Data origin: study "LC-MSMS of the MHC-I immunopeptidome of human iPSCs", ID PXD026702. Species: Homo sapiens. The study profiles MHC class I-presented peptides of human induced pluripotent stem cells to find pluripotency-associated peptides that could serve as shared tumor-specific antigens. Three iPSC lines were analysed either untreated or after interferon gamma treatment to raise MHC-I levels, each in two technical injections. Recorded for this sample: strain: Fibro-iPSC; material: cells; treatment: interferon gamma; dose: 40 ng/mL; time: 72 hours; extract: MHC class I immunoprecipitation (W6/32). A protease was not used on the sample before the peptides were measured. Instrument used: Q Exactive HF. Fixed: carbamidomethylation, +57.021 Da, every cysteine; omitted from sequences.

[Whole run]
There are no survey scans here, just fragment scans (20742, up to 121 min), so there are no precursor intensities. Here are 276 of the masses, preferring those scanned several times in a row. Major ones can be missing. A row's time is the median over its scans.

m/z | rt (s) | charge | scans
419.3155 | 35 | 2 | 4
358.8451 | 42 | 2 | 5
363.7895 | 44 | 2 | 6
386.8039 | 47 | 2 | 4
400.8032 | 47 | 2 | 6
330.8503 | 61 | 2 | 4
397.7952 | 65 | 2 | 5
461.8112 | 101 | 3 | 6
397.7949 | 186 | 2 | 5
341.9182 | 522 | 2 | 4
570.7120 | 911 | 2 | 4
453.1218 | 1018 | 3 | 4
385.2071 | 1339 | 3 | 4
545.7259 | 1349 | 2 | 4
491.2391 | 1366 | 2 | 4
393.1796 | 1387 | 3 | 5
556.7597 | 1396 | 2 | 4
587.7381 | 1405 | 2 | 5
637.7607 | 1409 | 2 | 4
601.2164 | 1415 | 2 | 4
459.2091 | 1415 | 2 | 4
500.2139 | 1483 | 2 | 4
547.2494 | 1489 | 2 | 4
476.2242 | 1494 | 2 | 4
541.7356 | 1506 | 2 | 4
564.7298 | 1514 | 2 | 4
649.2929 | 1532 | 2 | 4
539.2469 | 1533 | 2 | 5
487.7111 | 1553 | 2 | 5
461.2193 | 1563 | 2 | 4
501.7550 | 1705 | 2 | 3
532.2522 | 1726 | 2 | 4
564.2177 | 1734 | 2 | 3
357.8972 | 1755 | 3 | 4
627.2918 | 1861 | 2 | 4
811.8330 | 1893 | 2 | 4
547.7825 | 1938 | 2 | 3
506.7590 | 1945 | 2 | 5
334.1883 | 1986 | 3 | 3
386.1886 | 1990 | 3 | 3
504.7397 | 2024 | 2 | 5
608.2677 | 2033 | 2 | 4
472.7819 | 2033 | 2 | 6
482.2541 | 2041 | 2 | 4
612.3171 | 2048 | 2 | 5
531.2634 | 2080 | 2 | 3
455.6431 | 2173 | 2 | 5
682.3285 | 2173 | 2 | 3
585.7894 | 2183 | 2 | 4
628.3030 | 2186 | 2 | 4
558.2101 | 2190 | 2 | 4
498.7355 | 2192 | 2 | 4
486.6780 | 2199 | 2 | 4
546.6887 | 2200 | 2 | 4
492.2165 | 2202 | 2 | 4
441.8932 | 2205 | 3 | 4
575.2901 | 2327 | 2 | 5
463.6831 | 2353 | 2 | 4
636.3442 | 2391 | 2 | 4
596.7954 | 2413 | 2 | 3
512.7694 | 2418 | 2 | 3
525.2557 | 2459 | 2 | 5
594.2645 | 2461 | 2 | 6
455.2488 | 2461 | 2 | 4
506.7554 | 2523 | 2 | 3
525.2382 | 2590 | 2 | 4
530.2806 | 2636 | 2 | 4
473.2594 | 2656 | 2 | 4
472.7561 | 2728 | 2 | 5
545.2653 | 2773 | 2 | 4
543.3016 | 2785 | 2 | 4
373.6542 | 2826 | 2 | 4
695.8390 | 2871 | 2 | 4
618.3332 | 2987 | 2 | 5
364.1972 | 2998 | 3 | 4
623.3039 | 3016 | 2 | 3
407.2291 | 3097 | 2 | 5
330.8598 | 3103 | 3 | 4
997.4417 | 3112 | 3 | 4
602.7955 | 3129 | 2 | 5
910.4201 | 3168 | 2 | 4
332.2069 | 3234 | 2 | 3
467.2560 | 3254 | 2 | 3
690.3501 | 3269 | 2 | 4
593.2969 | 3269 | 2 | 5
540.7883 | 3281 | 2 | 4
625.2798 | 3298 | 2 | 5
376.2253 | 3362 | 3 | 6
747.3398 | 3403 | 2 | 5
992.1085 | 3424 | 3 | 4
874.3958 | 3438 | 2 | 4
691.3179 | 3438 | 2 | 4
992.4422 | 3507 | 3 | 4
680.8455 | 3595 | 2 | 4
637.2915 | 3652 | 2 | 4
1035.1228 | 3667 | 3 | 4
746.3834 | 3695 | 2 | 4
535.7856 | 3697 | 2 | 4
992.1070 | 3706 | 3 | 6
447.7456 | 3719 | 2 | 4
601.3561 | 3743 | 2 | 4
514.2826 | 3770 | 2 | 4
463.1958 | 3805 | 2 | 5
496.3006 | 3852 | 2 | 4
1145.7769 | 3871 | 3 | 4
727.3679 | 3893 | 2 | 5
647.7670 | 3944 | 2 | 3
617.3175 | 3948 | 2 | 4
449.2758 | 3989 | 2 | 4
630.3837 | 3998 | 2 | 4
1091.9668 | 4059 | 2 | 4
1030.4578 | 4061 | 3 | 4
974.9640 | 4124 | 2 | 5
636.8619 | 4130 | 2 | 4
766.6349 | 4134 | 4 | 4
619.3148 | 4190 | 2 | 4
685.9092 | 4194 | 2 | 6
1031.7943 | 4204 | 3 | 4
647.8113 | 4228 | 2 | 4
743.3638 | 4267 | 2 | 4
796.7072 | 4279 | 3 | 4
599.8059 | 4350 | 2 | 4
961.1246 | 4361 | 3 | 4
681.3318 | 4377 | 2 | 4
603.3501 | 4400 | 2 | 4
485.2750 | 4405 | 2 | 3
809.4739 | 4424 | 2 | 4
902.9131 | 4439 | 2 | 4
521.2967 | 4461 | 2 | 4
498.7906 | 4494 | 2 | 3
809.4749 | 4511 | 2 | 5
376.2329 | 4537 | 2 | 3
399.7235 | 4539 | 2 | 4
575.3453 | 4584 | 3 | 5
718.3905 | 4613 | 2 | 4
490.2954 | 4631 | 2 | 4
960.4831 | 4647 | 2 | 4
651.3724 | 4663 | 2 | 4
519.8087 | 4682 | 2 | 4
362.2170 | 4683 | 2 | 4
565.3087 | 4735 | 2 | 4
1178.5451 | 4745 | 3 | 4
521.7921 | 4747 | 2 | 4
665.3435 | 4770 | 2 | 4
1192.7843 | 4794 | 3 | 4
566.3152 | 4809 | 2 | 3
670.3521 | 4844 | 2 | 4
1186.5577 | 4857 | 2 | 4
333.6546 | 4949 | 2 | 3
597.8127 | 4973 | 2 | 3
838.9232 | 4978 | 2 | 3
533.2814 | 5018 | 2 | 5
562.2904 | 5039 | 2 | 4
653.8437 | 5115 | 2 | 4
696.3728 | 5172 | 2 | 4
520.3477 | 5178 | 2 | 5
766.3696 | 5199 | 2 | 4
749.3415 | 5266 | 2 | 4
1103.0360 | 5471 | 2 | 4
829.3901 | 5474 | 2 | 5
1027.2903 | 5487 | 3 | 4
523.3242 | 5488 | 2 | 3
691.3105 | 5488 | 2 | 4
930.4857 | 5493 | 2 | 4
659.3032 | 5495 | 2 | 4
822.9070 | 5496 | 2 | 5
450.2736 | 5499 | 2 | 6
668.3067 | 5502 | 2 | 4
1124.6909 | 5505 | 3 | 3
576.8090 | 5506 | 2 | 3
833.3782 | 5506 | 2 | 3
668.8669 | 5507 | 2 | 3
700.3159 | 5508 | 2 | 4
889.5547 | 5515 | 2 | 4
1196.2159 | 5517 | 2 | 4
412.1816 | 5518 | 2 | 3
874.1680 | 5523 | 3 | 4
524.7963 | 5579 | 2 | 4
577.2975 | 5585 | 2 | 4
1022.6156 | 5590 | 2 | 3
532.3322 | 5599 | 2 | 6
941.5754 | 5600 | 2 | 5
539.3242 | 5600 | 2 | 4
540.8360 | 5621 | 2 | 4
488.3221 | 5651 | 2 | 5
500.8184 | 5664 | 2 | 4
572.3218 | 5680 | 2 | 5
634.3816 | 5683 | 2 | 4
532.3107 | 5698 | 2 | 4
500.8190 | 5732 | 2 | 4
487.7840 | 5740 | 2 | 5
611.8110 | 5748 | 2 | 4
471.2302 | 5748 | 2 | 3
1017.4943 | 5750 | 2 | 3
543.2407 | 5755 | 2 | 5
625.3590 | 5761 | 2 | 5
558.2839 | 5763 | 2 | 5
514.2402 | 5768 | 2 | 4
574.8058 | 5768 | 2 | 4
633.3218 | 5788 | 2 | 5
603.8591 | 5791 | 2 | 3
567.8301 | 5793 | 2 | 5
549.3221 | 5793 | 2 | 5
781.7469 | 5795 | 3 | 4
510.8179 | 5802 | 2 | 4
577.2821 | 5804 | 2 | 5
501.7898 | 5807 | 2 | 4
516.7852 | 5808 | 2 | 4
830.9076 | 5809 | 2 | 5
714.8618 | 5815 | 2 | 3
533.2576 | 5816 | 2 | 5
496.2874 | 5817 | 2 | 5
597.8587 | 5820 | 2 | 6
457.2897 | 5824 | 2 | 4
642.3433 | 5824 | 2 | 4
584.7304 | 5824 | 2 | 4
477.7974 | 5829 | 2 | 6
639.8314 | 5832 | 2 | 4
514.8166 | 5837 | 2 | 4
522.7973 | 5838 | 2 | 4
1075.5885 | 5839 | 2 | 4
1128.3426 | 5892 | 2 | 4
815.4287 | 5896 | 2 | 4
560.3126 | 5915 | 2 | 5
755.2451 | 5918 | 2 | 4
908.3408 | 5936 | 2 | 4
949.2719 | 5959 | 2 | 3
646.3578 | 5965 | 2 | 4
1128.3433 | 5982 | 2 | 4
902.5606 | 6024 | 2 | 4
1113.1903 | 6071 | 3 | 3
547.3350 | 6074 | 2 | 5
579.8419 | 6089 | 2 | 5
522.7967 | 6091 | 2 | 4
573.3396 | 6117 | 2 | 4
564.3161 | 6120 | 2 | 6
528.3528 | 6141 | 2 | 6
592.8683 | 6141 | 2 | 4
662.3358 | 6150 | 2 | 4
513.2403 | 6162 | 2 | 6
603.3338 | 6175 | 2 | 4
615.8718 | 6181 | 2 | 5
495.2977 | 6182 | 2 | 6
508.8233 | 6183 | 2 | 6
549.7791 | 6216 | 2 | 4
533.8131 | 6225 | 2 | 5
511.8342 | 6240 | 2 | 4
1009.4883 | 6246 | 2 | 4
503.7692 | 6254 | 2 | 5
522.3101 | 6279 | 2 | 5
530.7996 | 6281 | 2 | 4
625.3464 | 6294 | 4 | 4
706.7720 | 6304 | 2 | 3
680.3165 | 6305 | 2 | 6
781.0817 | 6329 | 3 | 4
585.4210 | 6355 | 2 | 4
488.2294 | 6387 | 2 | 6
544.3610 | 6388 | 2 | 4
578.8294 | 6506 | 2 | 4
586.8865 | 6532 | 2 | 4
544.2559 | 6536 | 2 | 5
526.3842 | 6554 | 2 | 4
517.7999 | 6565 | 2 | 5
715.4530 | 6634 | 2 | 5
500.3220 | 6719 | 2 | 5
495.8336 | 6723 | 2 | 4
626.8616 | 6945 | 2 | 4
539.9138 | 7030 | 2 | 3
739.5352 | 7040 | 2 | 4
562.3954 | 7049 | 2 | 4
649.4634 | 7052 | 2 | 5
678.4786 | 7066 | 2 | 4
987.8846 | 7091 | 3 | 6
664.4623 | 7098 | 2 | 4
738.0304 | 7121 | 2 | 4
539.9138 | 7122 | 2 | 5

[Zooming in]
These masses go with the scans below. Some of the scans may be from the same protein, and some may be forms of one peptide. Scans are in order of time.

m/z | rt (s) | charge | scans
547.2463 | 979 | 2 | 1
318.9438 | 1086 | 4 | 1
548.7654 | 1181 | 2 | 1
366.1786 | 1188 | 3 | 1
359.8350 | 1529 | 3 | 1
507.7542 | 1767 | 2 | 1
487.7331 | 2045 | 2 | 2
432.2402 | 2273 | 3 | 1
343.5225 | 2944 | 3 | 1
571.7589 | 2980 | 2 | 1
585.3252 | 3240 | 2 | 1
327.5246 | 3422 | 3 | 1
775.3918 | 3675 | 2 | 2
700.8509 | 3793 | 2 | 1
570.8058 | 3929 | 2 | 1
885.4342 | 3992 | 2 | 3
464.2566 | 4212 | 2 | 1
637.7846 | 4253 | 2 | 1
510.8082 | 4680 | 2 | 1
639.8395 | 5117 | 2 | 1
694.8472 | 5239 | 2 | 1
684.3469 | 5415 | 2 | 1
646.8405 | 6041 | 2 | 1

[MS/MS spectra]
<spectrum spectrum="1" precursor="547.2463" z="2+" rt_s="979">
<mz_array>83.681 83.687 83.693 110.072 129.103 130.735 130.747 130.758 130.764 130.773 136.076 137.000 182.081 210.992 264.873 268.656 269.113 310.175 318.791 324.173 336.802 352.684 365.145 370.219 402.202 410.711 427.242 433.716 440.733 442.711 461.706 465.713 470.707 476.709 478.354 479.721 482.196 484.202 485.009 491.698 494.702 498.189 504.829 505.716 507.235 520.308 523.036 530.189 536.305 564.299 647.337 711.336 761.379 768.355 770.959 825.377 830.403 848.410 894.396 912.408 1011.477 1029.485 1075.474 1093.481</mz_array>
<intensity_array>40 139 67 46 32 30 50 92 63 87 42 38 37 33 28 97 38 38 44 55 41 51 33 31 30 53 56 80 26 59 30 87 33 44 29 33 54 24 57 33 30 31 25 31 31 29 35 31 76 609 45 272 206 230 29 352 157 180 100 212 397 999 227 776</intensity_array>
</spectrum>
Candidates: {"RVNGHM[Oxidation]GGSY": "99%"}
Identified fragments: imm(H) (110.072) | imm(Y) (136.076) | y(1) (182.081) | y(2) (269.113) | y(4)-H2O (365.145) | b(3) (370.219) | b(4) (427.242) | y(5) (530.189) | a(5) (536.305) | b(5) (564.299) | b(6)-CH4SO (647.337) | b(6) (711.336) | b(8)-CH4SO (761.379) | b(7) (768.355) | b(8) (825.377) | b(9)-CH4SO (848.410) | b(9)-H2O (894.396) | b(9) (912.408) | precursor (1093.481)

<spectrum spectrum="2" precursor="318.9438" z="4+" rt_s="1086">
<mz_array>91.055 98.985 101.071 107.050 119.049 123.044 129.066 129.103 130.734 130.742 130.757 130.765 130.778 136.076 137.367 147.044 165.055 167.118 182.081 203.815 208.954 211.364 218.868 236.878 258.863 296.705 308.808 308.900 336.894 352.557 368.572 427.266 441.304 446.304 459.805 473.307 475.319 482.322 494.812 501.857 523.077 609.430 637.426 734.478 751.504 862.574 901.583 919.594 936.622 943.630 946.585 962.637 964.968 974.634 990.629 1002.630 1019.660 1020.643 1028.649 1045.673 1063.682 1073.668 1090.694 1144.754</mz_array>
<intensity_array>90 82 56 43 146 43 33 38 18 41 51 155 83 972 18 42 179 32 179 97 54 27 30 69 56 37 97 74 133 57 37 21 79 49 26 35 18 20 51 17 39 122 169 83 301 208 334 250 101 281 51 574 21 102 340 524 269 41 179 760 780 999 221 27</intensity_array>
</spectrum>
Candidates: {"RKRPVPKGATY": "99%"}
Identified fragments: imm(Y) (136.076) | y(1) (182.081) | b(3) (441.304) | a(5) (609.430) | b(5) (637.426) | b(6) (734.478) | b(7) (862.574) | b(8)-H2O (901.583) | b(8) (919.594) | a(9) (962.637) | b(9) (990.629) | b(10)-H2O (1073.668)

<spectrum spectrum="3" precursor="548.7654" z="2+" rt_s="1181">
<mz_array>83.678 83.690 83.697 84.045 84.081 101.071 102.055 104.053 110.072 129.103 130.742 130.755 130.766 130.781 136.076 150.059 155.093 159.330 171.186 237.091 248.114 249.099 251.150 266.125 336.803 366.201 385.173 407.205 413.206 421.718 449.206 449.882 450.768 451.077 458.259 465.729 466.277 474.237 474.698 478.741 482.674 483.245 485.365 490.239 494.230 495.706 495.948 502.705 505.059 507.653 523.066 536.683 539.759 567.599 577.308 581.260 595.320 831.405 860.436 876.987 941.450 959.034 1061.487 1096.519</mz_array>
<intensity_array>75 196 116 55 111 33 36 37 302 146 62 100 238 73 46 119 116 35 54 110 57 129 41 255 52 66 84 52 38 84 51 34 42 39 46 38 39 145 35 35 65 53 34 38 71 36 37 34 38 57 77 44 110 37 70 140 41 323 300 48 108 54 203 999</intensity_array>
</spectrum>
Candidates: {"HQHLSKESM": "99%"}
Identified fragments: imm(E-H2O) (84.045) | imm(K-NH3) (84.081) | imm(Q) (101.071) | imm(E) (102.055) | imm(M) (104.053) | imm(H) (110.072) | y(1) (150.059) | y(2) (237.091) | b(2)-H2O (248.114) | b(2)-NH3 (249.099) | b(2) (266.125) | b(6) 2+ (366.201) | b(3)-H2O (385.173) | y(7)-H2O 2+ (407.205) | b(7)-H2O 2+ (421.718) | internal-LSKE (458.259) | b(8)-NH3 2+ (465.729) | internal-HLSK (466.277) | b(8) 2+ (474.237) | y(4) (494.230) | precursor-H2O 2+ (539.759) | y(5) (581.260) | y(7) (831.405) | b(7) (860.436) | y(8)-H2O (941.450) | precursor (1096.519)

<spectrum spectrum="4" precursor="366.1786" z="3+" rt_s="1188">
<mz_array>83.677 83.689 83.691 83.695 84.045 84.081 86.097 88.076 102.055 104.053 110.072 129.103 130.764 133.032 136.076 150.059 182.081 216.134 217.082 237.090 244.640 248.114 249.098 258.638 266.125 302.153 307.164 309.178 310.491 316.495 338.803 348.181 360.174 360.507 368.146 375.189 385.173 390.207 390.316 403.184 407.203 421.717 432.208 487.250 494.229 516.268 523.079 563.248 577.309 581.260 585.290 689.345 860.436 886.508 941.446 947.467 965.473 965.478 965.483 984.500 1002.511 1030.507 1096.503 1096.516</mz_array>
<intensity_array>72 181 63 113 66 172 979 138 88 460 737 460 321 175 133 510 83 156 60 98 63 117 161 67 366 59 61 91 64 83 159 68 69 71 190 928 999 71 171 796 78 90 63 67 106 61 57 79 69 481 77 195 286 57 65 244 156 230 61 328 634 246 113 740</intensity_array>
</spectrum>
The same neutral mass as scan 3, at another charge and at about the same time. Recurring here: scan 3's b(2), b(7), y(1), y(2), y(4) and y(5).
Candidates: {"HQHLSKESM": "99%"}
Identified fragments: imm(E-H2O) (84.045) | imm(K-NH3) (84.081) | imm(L/I) (86.097) | imm(E) (102.055) | imm(M) (104.053) | imm(H) (110.072) | y(1) (150.059) | internal-SK (216.134) | internal-ES (217.082) | y(2) (237.090) | b(2)-H2O (248.114) | b(2)-NH3 (249.098) | b(4) 2+ (258.638) | b(2) (266.125) | b(5) 2+ (302.153) | precursor-H2O 3+ (360.174) | precursor-NH3 3+ (360.507) | a(3) (375.189) | b(3)-H2O (385.173) | b(3) (403.184) | y(7)-H2O 2+ (407.203) | b(7)-H2O 2+ (421.717) | internal-SKES (432.208) | y(4) (494.229) | b(4) (516.268) | y(5)-H2O (563.248) | y(5) (581.260) | b(5)-H2O (585.290) | b(7) (860.436) | y(8)-H2O (941.446) | b(8) (947.467) | precursor (1096.516)

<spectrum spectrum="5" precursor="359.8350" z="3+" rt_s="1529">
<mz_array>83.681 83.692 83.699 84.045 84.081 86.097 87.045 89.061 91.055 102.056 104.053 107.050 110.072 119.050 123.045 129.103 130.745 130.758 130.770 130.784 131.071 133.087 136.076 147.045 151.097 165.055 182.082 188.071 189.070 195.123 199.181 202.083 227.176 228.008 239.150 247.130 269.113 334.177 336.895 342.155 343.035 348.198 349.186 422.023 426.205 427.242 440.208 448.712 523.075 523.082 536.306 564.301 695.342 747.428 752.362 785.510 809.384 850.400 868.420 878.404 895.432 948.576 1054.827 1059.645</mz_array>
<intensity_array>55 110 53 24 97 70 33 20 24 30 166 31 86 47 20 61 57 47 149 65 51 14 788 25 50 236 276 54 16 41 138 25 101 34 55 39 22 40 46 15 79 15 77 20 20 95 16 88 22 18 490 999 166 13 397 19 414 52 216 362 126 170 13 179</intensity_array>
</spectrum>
Compared with scan 1, the neutral mass is about 15.99 Da lighter. Recurring here: that scan's b(4), b(5), y(1) and y(2). Shifted by that mass: that scan's b(6) to 695.342, b(7) to 752.362, b(8) to 809.384.
Candidates: {"RVNGHMGGSY": "99%"}
Identified fragments: imm(M) (104.053) | imm(H) (110.072) | imm(Y) (136.076) | y(1) (182.082) | internal-MG (189.070) | internal-GGS (202.083) | b(2)-NH3 (239.150) | y(2) (269.113) | b(4) (427.242) | b(9) 2+ (448.712) | a(5) (536.306) | b(5) (564.301) | b(6) (695.342) | b(7) (752.362) | b(8) (809.384) | b(9)-H2O (878.404)

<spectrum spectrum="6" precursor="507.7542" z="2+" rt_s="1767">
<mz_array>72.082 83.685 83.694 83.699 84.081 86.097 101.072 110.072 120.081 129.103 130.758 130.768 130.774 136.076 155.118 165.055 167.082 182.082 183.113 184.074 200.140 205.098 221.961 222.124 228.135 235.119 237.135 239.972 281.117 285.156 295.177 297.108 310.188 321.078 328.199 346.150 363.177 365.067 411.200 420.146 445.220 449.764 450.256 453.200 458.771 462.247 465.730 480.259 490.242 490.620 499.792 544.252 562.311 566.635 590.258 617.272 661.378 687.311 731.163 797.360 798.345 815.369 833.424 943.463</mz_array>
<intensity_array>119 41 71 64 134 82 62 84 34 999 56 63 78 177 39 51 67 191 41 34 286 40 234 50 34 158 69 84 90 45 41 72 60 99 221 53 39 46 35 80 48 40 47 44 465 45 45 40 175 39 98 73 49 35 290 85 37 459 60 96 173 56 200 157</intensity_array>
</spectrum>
Candidates: {"AKQPHVGDY": "99%"}
Identified fragments: imm(V) (72.082) | imm(K-NH3) (84.081) | imm(Q) (101.072) | imm(H) (110.072) | imm(Y) (136.076) | y(1) (182.082) | b(2)-NH3 (183.113) | b(2) (200.140) | y(2) (297.108) | b(3)-H2O (310.188) | b(3) (328.199) | internal-QPH (363.177) | y(4) (453.200) | internal-QPHV (462.247) | b(5) (562.311) | y(5) (590.258) | b(6) (661.378) | y(6) (687.311) | y(7)-H2O (797.360) | y(7)-NH3 (798.345) | y(7) (815.369) | b(8) (833.424) | y(8) (943.463)

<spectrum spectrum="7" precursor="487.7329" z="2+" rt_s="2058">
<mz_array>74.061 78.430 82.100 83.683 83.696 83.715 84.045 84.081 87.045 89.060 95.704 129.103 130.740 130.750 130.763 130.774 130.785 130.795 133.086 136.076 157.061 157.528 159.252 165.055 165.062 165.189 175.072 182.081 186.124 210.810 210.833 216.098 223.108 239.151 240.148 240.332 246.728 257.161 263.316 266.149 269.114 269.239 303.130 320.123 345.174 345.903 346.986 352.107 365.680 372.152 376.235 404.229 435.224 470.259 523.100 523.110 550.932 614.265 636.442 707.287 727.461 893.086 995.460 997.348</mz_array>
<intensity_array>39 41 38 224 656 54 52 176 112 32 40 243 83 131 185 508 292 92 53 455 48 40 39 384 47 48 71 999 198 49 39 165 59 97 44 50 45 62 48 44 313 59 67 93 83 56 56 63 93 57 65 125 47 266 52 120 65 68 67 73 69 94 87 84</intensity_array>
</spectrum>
Candidates: {"GKAFSQSSY": "98%"}
Identified fragments: imm(Q-NH3) (84.045) | imm(K-NH3) (84.081) | imm(Y) (136.076) | y(1) (182.081) | b(2) (186.124) | b(3)-H2O (239.151) | b(3) (257.161) | y(2) (269.114) | internal-SQS (303.130) | a(4) (376.235) | b(4) (404.229)

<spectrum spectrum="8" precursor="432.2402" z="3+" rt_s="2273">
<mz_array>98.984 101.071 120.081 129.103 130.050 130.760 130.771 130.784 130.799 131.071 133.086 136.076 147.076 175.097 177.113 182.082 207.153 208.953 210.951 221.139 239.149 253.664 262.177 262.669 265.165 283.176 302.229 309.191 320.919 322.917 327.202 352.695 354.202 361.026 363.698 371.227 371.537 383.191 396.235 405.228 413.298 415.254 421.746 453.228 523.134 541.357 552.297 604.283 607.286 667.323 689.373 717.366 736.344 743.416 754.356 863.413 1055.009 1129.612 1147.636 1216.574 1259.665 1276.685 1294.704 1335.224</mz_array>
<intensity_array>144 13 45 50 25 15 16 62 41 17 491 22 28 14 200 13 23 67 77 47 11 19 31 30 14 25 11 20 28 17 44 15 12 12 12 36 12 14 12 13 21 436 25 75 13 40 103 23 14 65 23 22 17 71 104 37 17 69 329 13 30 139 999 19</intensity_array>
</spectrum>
Candidates: {"RKKQSDVMRF": "99%"}
Identified fragments: imm(Q) (101.071) | imm(F) (120.081) | b(3) 2+ (207.153) | b(4)-H2O 2+ (262.177) | b(4)-NH3 2+ (262.669) | b(6)-NH3 2+ (363.698) | b(3) (413.298) | b(7) 2+ (421.746) | y(3) (453.228) | b(4) (541.357) | y(4) (552.297) | y(5) (667.323) | y(6)-H2O (736.344) | b(6) (743.416) | y(6) (754.356) | precursor (1294.704)

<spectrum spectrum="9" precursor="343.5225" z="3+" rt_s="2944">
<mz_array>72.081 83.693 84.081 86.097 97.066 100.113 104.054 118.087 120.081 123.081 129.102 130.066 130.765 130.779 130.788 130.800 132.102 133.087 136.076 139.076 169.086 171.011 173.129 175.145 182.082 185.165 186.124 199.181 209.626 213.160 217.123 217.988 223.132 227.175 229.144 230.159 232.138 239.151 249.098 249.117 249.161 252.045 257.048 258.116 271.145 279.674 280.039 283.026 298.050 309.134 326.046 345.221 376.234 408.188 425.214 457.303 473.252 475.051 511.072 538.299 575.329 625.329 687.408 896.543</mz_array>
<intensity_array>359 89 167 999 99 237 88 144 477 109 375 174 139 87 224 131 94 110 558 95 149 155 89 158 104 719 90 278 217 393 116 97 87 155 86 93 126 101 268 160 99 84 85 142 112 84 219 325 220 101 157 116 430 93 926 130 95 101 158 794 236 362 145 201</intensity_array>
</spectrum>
Candidates: {"GKAFSLRSY": "99%"}
Identified fragments: imm(K-NH3) (84.081) | imm(L/I) (86.097) | b(3)-H2O 2+ (120.081) | imm(Y) (136.076) | y(1) (182.082) | b(2) (186.124) | b(3)-H2O (239.151) | y(3)-NH3 (408.188) | y(3) (425.214) | b(5)-H2O (473.252) | y(4) (538.299) | y(5) (625.329)

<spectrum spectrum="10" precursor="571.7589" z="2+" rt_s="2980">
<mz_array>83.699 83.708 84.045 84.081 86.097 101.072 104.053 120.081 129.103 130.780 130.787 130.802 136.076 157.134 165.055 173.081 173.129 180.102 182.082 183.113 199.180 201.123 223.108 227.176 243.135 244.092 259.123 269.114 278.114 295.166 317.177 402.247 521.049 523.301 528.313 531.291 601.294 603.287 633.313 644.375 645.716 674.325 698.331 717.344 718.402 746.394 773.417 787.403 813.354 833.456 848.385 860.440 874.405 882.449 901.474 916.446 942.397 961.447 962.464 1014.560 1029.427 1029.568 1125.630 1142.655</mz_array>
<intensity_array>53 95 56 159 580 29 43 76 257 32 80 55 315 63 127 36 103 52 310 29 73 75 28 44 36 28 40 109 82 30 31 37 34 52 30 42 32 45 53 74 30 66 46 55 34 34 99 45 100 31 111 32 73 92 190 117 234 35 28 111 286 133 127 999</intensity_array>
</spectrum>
Candidates: {"LSEDRWSSY": "99%"}
Identified fragments: imm(E-H2O) (84.045) | imm(L/I) (86.097) | imm(Y) (136.076) | a(2) (173.129) | y(1) (182.082) | b(2)-H2O (183.113) | b(2) (201.123) | y(2) (269.114) | b(5) (601.294) | y(5) (698.331) | y(6) (813.354) | b(7) (874.405) | y(7) (942.397) | b(8) (961.447) | y(8) (1029.427)

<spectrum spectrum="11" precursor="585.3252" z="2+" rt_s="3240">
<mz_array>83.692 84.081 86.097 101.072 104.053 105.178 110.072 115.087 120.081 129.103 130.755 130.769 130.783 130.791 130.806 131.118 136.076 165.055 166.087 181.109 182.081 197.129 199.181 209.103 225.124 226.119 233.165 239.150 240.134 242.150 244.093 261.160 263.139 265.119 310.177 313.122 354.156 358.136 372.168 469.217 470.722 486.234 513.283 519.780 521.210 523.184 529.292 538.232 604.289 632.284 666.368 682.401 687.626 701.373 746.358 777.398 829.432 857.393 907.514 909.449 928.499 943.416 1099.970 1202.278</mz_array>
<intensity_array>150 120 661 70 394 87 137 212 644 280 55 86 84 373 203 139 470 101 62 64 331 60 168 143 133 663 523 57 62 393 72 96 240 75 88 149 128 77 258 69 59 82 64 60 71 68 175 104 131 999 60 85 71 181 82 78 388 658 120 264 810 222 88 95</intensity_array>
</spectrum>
Candidates: {"LQVQGRPGAPF": "99%"}
Identified fragments: imm(L/I) (86.097) | imm(Q) (101.072) | imm(F) (120.081) | y(1) (166.087) | b(2)-NH3 (225.124) | internal-PGA (226.119) | b(2) (242.150) | y(2) (263.139) | b(6) (682.401) | y(7) (701.373) | y(8) (829.432) | b(9) (907.514) | y(9) (928.499)

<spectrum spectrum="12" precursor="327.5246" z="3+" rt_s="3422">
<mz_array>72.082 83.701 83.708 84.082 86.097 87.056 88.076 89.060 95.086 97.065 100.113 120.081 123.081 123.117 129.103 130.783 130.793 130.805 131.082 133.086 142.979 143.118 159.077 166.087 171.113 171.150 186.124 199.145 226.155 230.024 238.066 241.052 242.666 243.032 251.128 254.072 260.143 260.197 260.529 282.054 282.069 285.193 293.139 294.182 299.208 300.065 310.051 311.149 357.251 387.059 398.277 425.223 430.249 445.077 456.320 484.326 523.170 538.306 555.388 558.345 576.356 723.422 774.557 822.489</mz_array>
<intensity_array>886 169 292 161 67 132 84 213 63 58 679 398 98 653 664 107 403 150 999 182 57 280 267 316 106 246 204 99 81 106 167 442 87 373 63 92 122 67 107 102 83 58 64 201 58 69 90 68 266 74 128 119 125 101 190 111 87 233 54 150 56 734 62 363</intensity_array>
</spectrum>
Candidates: {"SAVGKIMKF": "99%"}
Identified fragments: imm(V) (72.082) | imm(K-NH3) (84.082) | imm(L/I) (86.097) | imm(F) (120.081) | a(2) (131.082) | b(2) (159.077) | y(1) (166.087) | internal-VGK (285.193) | y(2) (294.182) | internal-GKI (299.208) | internal-VGKI (398.277) | y(3) (425.223) | internal-GKIM (430.249) | y(4) (538.306) | y(6) (723.422) | y(7) (822.489)

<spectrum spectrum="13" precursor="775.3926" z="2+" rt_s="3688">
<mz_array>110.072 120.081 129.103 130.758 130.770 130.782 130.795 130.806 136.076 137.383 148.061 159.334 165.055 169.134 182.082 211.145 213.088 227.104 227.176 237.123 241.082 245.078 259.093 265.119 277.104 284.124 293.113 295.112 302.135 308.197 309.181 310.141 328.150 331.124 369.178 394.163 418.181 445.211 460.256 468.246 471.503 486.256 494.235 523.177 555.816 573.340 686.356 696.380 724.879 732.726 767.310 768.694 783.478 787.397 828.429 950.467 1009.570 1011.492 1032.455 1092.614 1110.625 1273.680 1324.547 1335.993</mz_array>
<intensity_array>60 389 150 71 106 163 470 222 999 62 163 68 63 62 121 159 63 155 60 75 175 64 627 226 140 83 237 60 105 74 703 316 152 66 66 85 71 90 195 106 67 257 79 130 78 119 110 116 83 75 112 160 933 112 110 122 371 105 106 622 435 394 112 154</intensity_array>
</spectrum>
Candidates: {"IPLPPPPAPETYEE": "99%"}
Identified fragments: imm(Y) (136.076) | y(1) (148.061) | b(2) (211.145) | internal-PE (227.104) | internal-TY-CO (237.123) | y(2)-H2O (259.093) | internal-TY (265.119) | y(2) (277.104) | internal-YE (293.113) | internal-PLP (308.197) | internal-PET-H2O (310.141) | internal-PET (328.150) | internal-ETY (394.163) | internal-PPPPA (460.256) | y(6) (767.310) | b(8) (783.478) | b(10) (1009.570) | y(9) (1032.455) | b(11)-H2O (1092.614) | b(11) (1110.625) | b(12) (1273.680)

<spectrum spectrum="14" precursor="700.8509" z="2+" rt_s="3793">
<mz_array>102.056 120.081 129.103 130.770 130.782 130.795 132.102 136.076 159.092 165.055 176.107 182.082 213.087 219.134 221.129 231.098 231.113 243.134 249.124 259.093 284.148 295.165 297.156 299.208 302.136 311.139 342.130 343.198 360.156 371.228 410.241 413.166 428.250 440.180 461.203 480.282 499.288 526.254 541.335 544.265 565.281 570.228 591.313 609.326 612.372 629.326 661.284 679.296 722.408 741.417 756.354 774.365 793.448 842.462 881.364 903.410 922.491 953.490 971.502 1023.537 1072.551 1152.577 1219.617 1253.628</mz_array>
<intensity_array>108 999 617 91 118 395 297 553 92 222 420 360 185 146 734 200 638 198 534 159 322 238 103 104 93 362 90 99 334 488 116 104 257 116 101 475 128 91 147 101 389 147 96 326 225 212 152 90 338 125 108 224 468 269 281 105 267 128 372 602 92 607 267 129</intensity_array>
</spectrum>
Candidates: {"FTETEALEGKIY": "99%"}
Identified fragments: imm(E) (102.056) | imm(F) (120.081) | imm(Y) (136.076) | y(1) (182.082) | internal-TE-H2O (213.087) | a(2) (221.129) | internal-TE (231.098) | b(2)-H2O (231.113) | internal-LE (243.134) | b(2) (249.124) | y(2) (295.165) | internal-GKI (299.208) | internal-TEA (302.136) | b(3)-H2O (360.156) | internal-LEGK (428.250) | b(4)-H2O (461.203) | y(4) (480.282) | y(5)-H2O (591.313) | y(5) (609.326) | b(6)-H2O (661.284) | b(6) (679.296) | y(6) (722.408) | b(7)-H2O (774.365) | y(7) (793.448) | b(8)-H2O (903.410) | y(8) (922.491) | y(9) (1023.537) | y(10) (1152.577) | b(11) (1219.617) | y(11) (1253.628)

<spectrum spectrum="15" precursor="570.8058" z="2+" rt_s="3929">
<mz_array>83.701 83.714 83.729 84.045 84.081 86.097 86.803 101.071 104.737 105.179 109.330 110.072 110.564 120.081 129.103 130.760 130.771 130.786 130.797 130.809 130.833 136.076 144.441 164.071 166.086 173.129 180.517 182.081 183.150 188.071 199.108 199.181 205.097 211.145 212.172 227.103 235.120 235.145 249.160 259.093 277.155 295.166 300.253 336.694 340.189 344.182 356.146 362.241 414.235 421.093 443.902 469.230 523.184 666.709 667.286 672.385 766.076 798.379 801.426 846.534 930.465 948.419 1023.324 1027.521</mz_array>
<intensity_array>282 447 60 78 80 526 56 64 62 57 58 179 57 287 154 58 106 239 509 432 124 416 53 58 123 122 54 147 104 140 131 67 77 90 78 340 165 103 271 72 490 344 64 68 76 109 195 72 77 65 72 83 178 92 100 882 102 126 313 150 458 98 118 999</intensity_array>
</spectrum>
Candidates: {"LPEEPITRW": "99%"}
Identified fragments: imm(E-H2O) (84.045) | imm(L/I) (86.097) | a(2) (183.150) | y(1) (205.097) | b(2) (211.145) | y(5) 2+ (336.694) | b(3) (340.189) | internal-PEE (356.146) | b(4) (469.230) | y(5) (672.385) | y(6) (801.426) | y(7) (930.465) | y(8) (1027.521)

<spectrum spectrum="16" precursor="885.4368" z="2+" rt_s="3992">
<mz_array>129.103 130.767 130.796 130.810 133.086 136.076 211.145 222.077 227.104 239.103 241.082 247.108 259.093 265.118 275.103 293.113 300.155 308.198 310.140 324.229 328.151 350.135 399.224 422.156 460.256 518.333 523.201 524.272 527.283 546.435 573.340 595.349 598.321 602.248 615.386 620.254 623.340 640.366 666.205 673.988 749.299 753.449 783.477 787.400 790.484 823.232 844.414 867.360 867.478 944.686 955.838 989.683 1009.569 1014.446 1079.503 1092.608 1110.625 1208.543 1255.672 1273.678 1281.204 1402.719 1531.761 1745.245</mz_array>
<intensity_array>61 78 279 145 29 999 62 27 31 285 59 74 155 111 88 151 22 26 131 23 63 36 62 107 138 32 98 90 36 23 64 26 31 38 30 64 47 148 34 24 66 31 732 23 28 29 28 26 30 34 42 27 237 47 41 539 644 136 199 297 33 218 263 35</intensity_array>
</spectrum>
Relative to scan 13, the neutral mass is about 220.09 Da heavier. Shared peaks include that scan's b(2), b(8), b(10), b(11) and b(12).
Candidates: {"IPLPPPPAPETYEEYG": "95%"}
Identified fragments: imm(Y) (136.076) | b(2) (211.145) | internal-PE (227.104) | y(2) (239.103) | internal-EE-H2O (241.082) | internal-TY-H2O (247.108) | internal-EE (259.093) | internal-TY (265.118) | internal-YE-H2O (275.103) | internal-YE (293.113) | internal-PLP (308.198) | internal-PET-H2O (310.140) | b(3) (324.229) | internal-PET (328.151) | y(3)-H2O (350.135) | internal-YEE (422.156) | internal-PPPPA (460.256) | b(5) (518.333) | internal-ETYE (523.201) | b(6) (615.386) | internal-PETYE (620.254) | internal-PETYEE (749.299) | b(8) (783.477) | b(10) (1009.569) | b(11)-H2O (1092.608) | b(11) (1110.625) | b(12)-H2O (1255.672) | b(12) (1273.678) | b(13) (1402.719) | b(14) (1531.761)

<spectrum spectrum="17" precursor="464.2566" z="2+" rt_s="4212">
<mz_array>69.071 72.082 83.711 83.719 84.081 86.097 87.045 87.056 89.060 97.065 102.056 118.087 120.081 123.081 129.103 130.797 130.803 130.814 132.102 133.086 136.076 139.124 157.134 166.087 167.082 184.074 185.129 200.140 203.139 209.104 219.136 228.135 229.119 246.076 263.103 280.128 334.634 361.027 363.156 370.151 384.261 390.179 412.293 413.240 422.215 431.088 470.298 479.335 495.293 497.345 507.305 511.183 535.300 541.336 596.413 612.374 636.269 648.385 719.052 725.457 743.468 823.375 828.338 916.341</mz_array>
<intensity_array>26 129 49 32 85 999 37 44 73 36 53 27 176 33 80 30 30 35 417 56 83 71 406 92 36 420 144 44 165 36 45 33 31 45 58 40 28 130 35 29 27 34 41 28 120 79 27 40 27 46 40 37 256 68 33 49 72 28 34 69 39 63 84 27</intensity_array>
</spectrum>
Candidates: {"HAAAALINF": "98%"}
Identified fragments: imm(L/I) (86.097) | imm(N) (87.056) | imm(F) (120.081) | y(1) (166.087) | b(2) (209.104) | y(2)-NH3 (263.103) | y(2) (280.128) | b(5) (422.215) | a(6) (507.305) | b(6) (535.300) | b(7) (648.385)

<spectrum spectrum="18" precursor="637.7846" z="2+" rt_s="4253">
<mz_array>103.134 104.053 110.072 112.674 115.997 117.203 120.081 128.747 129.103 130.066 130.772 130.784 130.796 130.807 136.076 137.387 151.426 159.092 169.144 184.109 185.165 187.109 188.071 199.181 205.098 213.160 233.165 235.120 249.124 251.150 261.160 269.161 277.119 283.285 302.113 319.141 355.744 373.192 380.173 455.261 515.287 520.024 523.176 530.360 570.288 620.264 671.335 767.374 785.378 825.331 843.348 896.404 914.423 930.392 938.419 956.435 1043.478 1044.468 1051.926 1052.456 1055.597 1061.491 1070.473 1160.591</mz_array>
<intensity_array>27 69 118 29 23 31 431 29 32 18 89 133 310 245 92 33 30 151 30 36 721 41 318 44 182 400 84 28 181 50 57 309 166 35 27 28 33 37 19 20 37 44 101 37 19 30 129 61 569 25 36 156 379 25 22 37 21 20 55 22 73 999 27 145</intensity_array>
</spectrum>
Candidates: {"HPYQMEGLNW": "90%"}
Identified fragments: imm(M) (104.053) | imm(H) (110.072) | imm(Y) (136.076) | imm(W) (159.092) | y(1) (205.098) | b(2) (235.120) | y(2)-NH3 (302.113) | y(2) (319.141) | b(3)-H2O (380.173) | b(7)-H2O (825.331) | b(7) (843.348) | b(8)-H2O (938.419) | b(8) (956.435) | b(9)-H2O (1052.456) | b(9) (1070.473)
Another precursor seems to contribute: VLFENTDSVHL, charge 2, m/z 637.33; its peaks: b(2) (213.160) | y(2) (269.161) | y(4) (455.261) | y(5) (570.288) | y(6) (671.335) | y(7) (785.378) | y(8) (914.423) | y(9) (1061.491)

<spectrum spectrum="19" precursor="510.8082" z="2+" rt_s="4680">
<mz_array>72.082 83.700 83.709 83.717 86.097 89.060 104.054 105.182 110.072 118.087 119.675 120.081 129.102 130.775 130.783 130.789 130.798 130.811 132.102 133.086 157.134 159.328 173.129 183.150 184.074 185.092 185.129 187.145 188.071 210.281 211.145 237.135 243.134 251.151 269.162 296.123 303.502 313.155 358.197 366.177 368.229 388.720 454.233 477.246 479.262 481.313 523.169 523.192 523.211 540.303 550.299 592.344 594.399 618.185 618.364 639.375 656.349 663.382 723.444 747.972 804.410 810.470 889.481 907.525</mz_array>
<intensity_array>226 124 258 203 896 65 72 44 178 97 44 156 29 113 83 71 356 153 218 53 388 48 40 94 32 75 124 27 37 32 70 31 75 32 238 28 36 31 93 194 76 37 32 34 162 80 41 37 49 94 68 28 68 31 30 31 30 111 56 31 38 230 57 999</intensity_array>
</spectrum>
Candidates: {"LPSELIVHI": "99%"}
Identified fragments: imm(V) (72.082) | imm(L/I) (86.097) | imm(H) (110.072) | y(1) (132.102) | a(2) (183.150) | internal-PS (185.092) | b(2) (211.145) | internal-VH (237.135) | internal-EL (243.134) | y(2)-H2O (251.151) | y(2) (269.162) | y(3) (368.229) | y(4) (481.313) | b(5) (540.303) | y(5) (594.399) | internal-PSELIV (639.375) | y(6) (723.444) | y(7) (810.470) | y(8) (907.525)

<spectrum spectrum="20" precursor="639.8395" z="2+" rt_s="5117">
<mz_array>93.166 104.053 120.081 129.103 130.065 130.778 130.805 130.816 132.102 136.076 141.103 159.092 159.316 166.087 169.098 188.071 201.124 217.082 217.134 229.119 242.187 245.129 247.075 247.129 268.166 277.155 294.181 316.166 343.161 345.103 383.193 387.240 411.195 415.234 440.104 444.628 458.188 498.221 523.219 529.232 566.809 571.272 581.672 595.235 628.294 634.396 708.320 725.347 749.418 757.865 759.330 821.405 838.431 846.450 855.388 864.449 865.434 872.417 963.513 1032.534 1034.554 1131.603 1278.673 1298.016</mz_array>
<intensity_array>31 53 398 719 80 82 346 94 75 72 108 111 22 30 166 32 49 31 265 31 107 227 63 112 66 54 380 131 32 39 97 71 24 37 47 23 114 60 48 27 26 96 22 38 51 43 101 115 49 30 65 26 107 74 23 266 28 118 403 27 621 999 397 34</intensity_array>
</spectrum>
Candidates: {"FPAVDDNLLKF": "99%"}
Identified fragments: imm(F) (120.081) | internal-PA-CO (141.103) | y(1) (166.087) | internal-PA (169.098) | a(2) (217.134) | internal-LK (242.187) | b(2) (245.129) | internal-PAV (268.166) | y(2)-NH3 (277.155) | y(2) (294.181) | b(3) (316.166) | internal-DNL (343.161) | internal-DDN (345.103) | internal-PAVD (383.193) | a(4) (387.240) | b(4) (415.234) | internal-DDNL (458.188) | internal-PAVDD (498.221) | y(5) (634.396) | y(6) (749.418) | b(7) (759.330) | b(8)-NH3 (855.388) | y(7) (864.449) | b(8) (872.417) | y(8) (963.513) | y(9) (1034.554) | y(10) (1131.603) | precursor (1278.673)

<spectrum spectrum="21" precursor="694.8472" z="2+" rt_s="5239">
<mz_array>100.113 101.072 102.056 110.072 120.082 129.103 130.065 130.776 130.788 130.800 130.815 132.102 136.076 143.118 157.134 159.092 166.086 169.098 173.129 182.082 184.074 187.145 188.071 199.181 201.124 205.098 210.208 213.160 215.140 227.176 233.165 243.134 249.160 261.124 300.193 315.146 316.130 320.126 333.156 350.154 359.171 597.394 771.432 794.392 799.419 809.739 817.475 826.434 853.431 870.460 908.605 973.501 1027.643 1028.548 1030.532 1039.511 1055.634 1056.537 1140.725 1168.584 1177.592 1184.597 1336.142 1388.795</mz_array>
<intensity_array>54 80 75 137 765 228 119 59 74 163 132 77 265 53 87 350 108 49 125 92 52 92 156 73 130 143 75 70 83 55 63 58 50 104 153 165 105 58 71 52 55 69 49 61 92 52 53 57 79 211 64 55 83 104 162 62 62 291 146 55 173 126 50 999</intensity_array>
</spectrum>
Candidates: {"NPFGGRGLAWQW": "99%"}
Identified fragments: imm(Q) (101.072) | imm(F) (120.082) | imm(W) (159.092) | y(1) (205.098) | y(2)-H2O (315.146) | y(2)-NH3 (316.130) | y(2) (333.156) | b(3) (359.171) | a(8) (771.432) | b(8) (799.419) | b(9)-NH3 (853.431) | b(9) (870.460) | y(8) (973.501) | a(10) (1028.548) | y(9) (1030.532) | b(10)-NH3 (1039.511) | b(10) (1056.537) | y(10) (1177.592) | b(11) (1184.597)

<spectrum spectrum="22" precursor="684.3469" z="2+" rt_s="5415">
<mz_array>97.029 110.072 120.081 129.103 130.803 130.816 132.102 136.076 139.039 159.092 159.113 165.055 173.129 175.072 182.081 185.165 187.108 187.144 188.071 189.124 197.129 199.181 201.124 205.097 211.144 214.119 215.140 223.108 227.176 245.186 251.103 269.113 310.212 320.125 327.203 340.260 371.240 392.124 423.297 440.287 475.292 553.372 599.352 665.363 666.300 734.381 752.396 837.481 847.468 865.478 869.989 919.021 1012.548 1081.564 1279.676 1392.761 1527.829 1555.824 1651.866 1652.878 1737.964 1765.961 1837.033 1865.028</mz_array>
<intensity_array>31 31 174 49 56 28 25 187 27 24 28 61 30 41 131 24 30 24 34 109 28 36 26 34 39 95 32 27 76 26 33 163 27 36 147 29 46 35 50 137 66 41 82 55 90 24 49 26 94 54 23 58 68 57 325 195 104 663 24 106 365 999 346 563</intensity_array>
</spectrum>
Candidates: {"VSDILHSIFSSY": "98%"}
Identified fragments: imm(H) (110.072) | imm(F) (120.081) | imm(Y) (136.076) | a(2) (159.113) | y(1) (182.081) | b(2) (187.108) | y(2)-H2O (251.103) | y(2) (269.113) | b(6) (665.363) | b(7)-H2O (734.381) | b(7) (752.396) | a(8) (837.481) | b(8)-H2O (847.468) | b(8) (865.478) | b(9) (1012.548) | b(10)-H2O (1081.564)

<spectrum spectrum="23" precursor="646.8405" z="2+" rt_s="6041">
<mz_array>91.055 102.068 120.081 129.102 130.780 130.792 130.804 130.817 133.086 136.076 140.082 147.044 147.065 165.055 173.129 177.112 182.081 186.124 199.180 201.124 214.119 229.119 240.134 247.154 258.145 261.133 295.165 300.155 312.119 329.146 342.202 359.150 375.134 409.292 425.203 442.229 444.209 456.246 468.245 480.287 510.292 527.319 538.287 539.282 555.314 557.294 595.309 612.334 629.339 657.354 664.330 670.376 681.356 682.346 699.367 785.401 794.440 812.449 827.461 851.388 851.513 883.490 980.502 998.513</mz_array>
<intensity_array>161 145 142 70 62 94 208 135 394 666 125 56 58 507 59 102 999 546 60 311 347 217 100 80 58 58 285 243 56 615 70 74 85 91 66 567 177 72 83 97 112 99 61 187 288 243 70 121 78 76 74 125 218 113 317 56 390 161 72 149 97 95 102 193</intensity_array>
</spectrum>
Candidates: {"NVDLLGSLADLY": "99%"}
Identified fragments: imm(Y) (136.076) | internal-SL-CO (173.129) | y(1) (182.081) | a(2) (186.124) | internal-SL (201.124) | b(2) (214.119) | internal-DL (229.119) | internal-LGS-H2O (240.134) | internal-LGS (258.145) | y(2) (295.165) | internal-LAD (300.155) | b(3)-NH3 (312.119) | b(3) (329.146) | internal-DLL (342.202) | b(4)-NH3 (425.203) | b(4) (442.229) | a(5) (527.319) | b(5)-NH3 (538.287) | b(5) (555.314) | b(6)-NH3 (595.309) | b(6) (612.334) | b(7)-NH3 (682.346) | b(7) (699.367) | b(8)-H2O (794.440) | b(8) (812.449) | b(9) (883.490) | b(10)-H2O (980.502) | b(10) (998.513)

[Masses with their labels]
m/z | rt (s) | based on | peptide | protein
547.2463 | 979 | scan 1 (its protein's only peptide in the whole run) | RVNGHM[Oxidation]GGSY | CERS5 (rests on one peptide)
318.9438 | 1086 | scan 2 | RKRPVPKGATY | RPL15
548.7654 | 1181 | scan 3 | HQHLSKESM | CHD4
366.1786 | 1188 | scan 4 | HQHLSKESM | CHD4
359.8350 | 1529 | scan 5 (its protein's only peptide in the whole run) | RVNGHMGGSY | CERS5 (rests on one peptide)
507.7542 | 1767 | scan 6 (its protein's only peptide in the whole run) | AKQPHVGDY | PSME1 (rests on one peptide)
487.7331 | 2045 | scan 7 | GKAFSQSSY | ZNF397 (or a close relative)
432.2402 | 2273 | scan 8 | RKKQSDVMRF | RPL15
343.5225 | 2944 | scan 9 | GKAFSLRSY | ZNF397
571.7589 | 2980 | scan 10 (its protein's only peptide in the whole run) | LSEDRWSSY | PASK (rests on one peptide)
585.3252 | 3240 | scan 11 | LQVQGRPGAPF | KDM4B
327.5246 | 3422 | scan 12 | SAVGKIMKF | IPO5
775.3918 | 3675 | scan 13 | IPLPPPPAPETYEE | KHDRBS1
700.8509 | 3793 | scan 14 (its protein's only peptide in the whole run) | FTETEALEGKIY | USP44 (rests on one peptide)
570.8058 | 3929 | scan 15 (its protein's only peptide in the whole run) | LPEEPITRW | MRPL9 (rests on one peptide)
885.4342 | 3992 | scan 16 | IPLPPPPAPETYEEYG | KHDRBS1
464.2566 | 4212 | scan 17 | HAAAALINF | IPO5
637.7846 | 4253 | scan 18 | HPYQMEGLNW | CHD4
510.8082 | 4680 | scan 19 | LPSELIVHI | FBXO33
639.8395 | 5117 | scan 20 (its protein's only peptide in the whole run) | FPAVDDNLLKF | TOP2B (rests on one peptide)
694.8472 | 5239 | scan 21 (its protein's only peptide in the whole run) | NPFGGRGLAWQW | SPHK2 (rests on one peptide)
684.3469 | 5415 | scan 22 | VSDILHSIFSSY | IPO5
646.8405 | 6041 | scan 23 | NVDLLGSLADLY | ANAPC7

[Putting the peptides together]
- Scans 2 and 8: 2 peptides of Large ribosomal subunit protein eL15 (RPL15, P61313). These scans cover residues 12-21 and 71-81 of its 204 residues.
- Scans 3, 4 and 18: 2 peptides of Chromodomain-helicase-DNA-binding protein 4 (CHD4, Q14839). These scans cover residues 727-736 and 1832-1840 of its 1912 residues.
- Scans 7 and 9: 2 peptides of Zinc finger protein 397 (ZNF397, Q8NF99). These scans cover residues 319-327 and 375-383 of its 534 residues. 1 of the peptides could also come from a close relative.
- Scans 12, 17 and 22: 3 peptides of Importin-5 (IPO5, O00410). These scans cover residues 461-469, 842-853 and 974-982 of its 1097 residues.
- Scans 13 and 16: 2 peptides of KH domain-containing, RNA-binding, signal transduction-associated protein 1 (KHDRBS1, Q07666). These scans cover residues 355-370 of its 443 residues.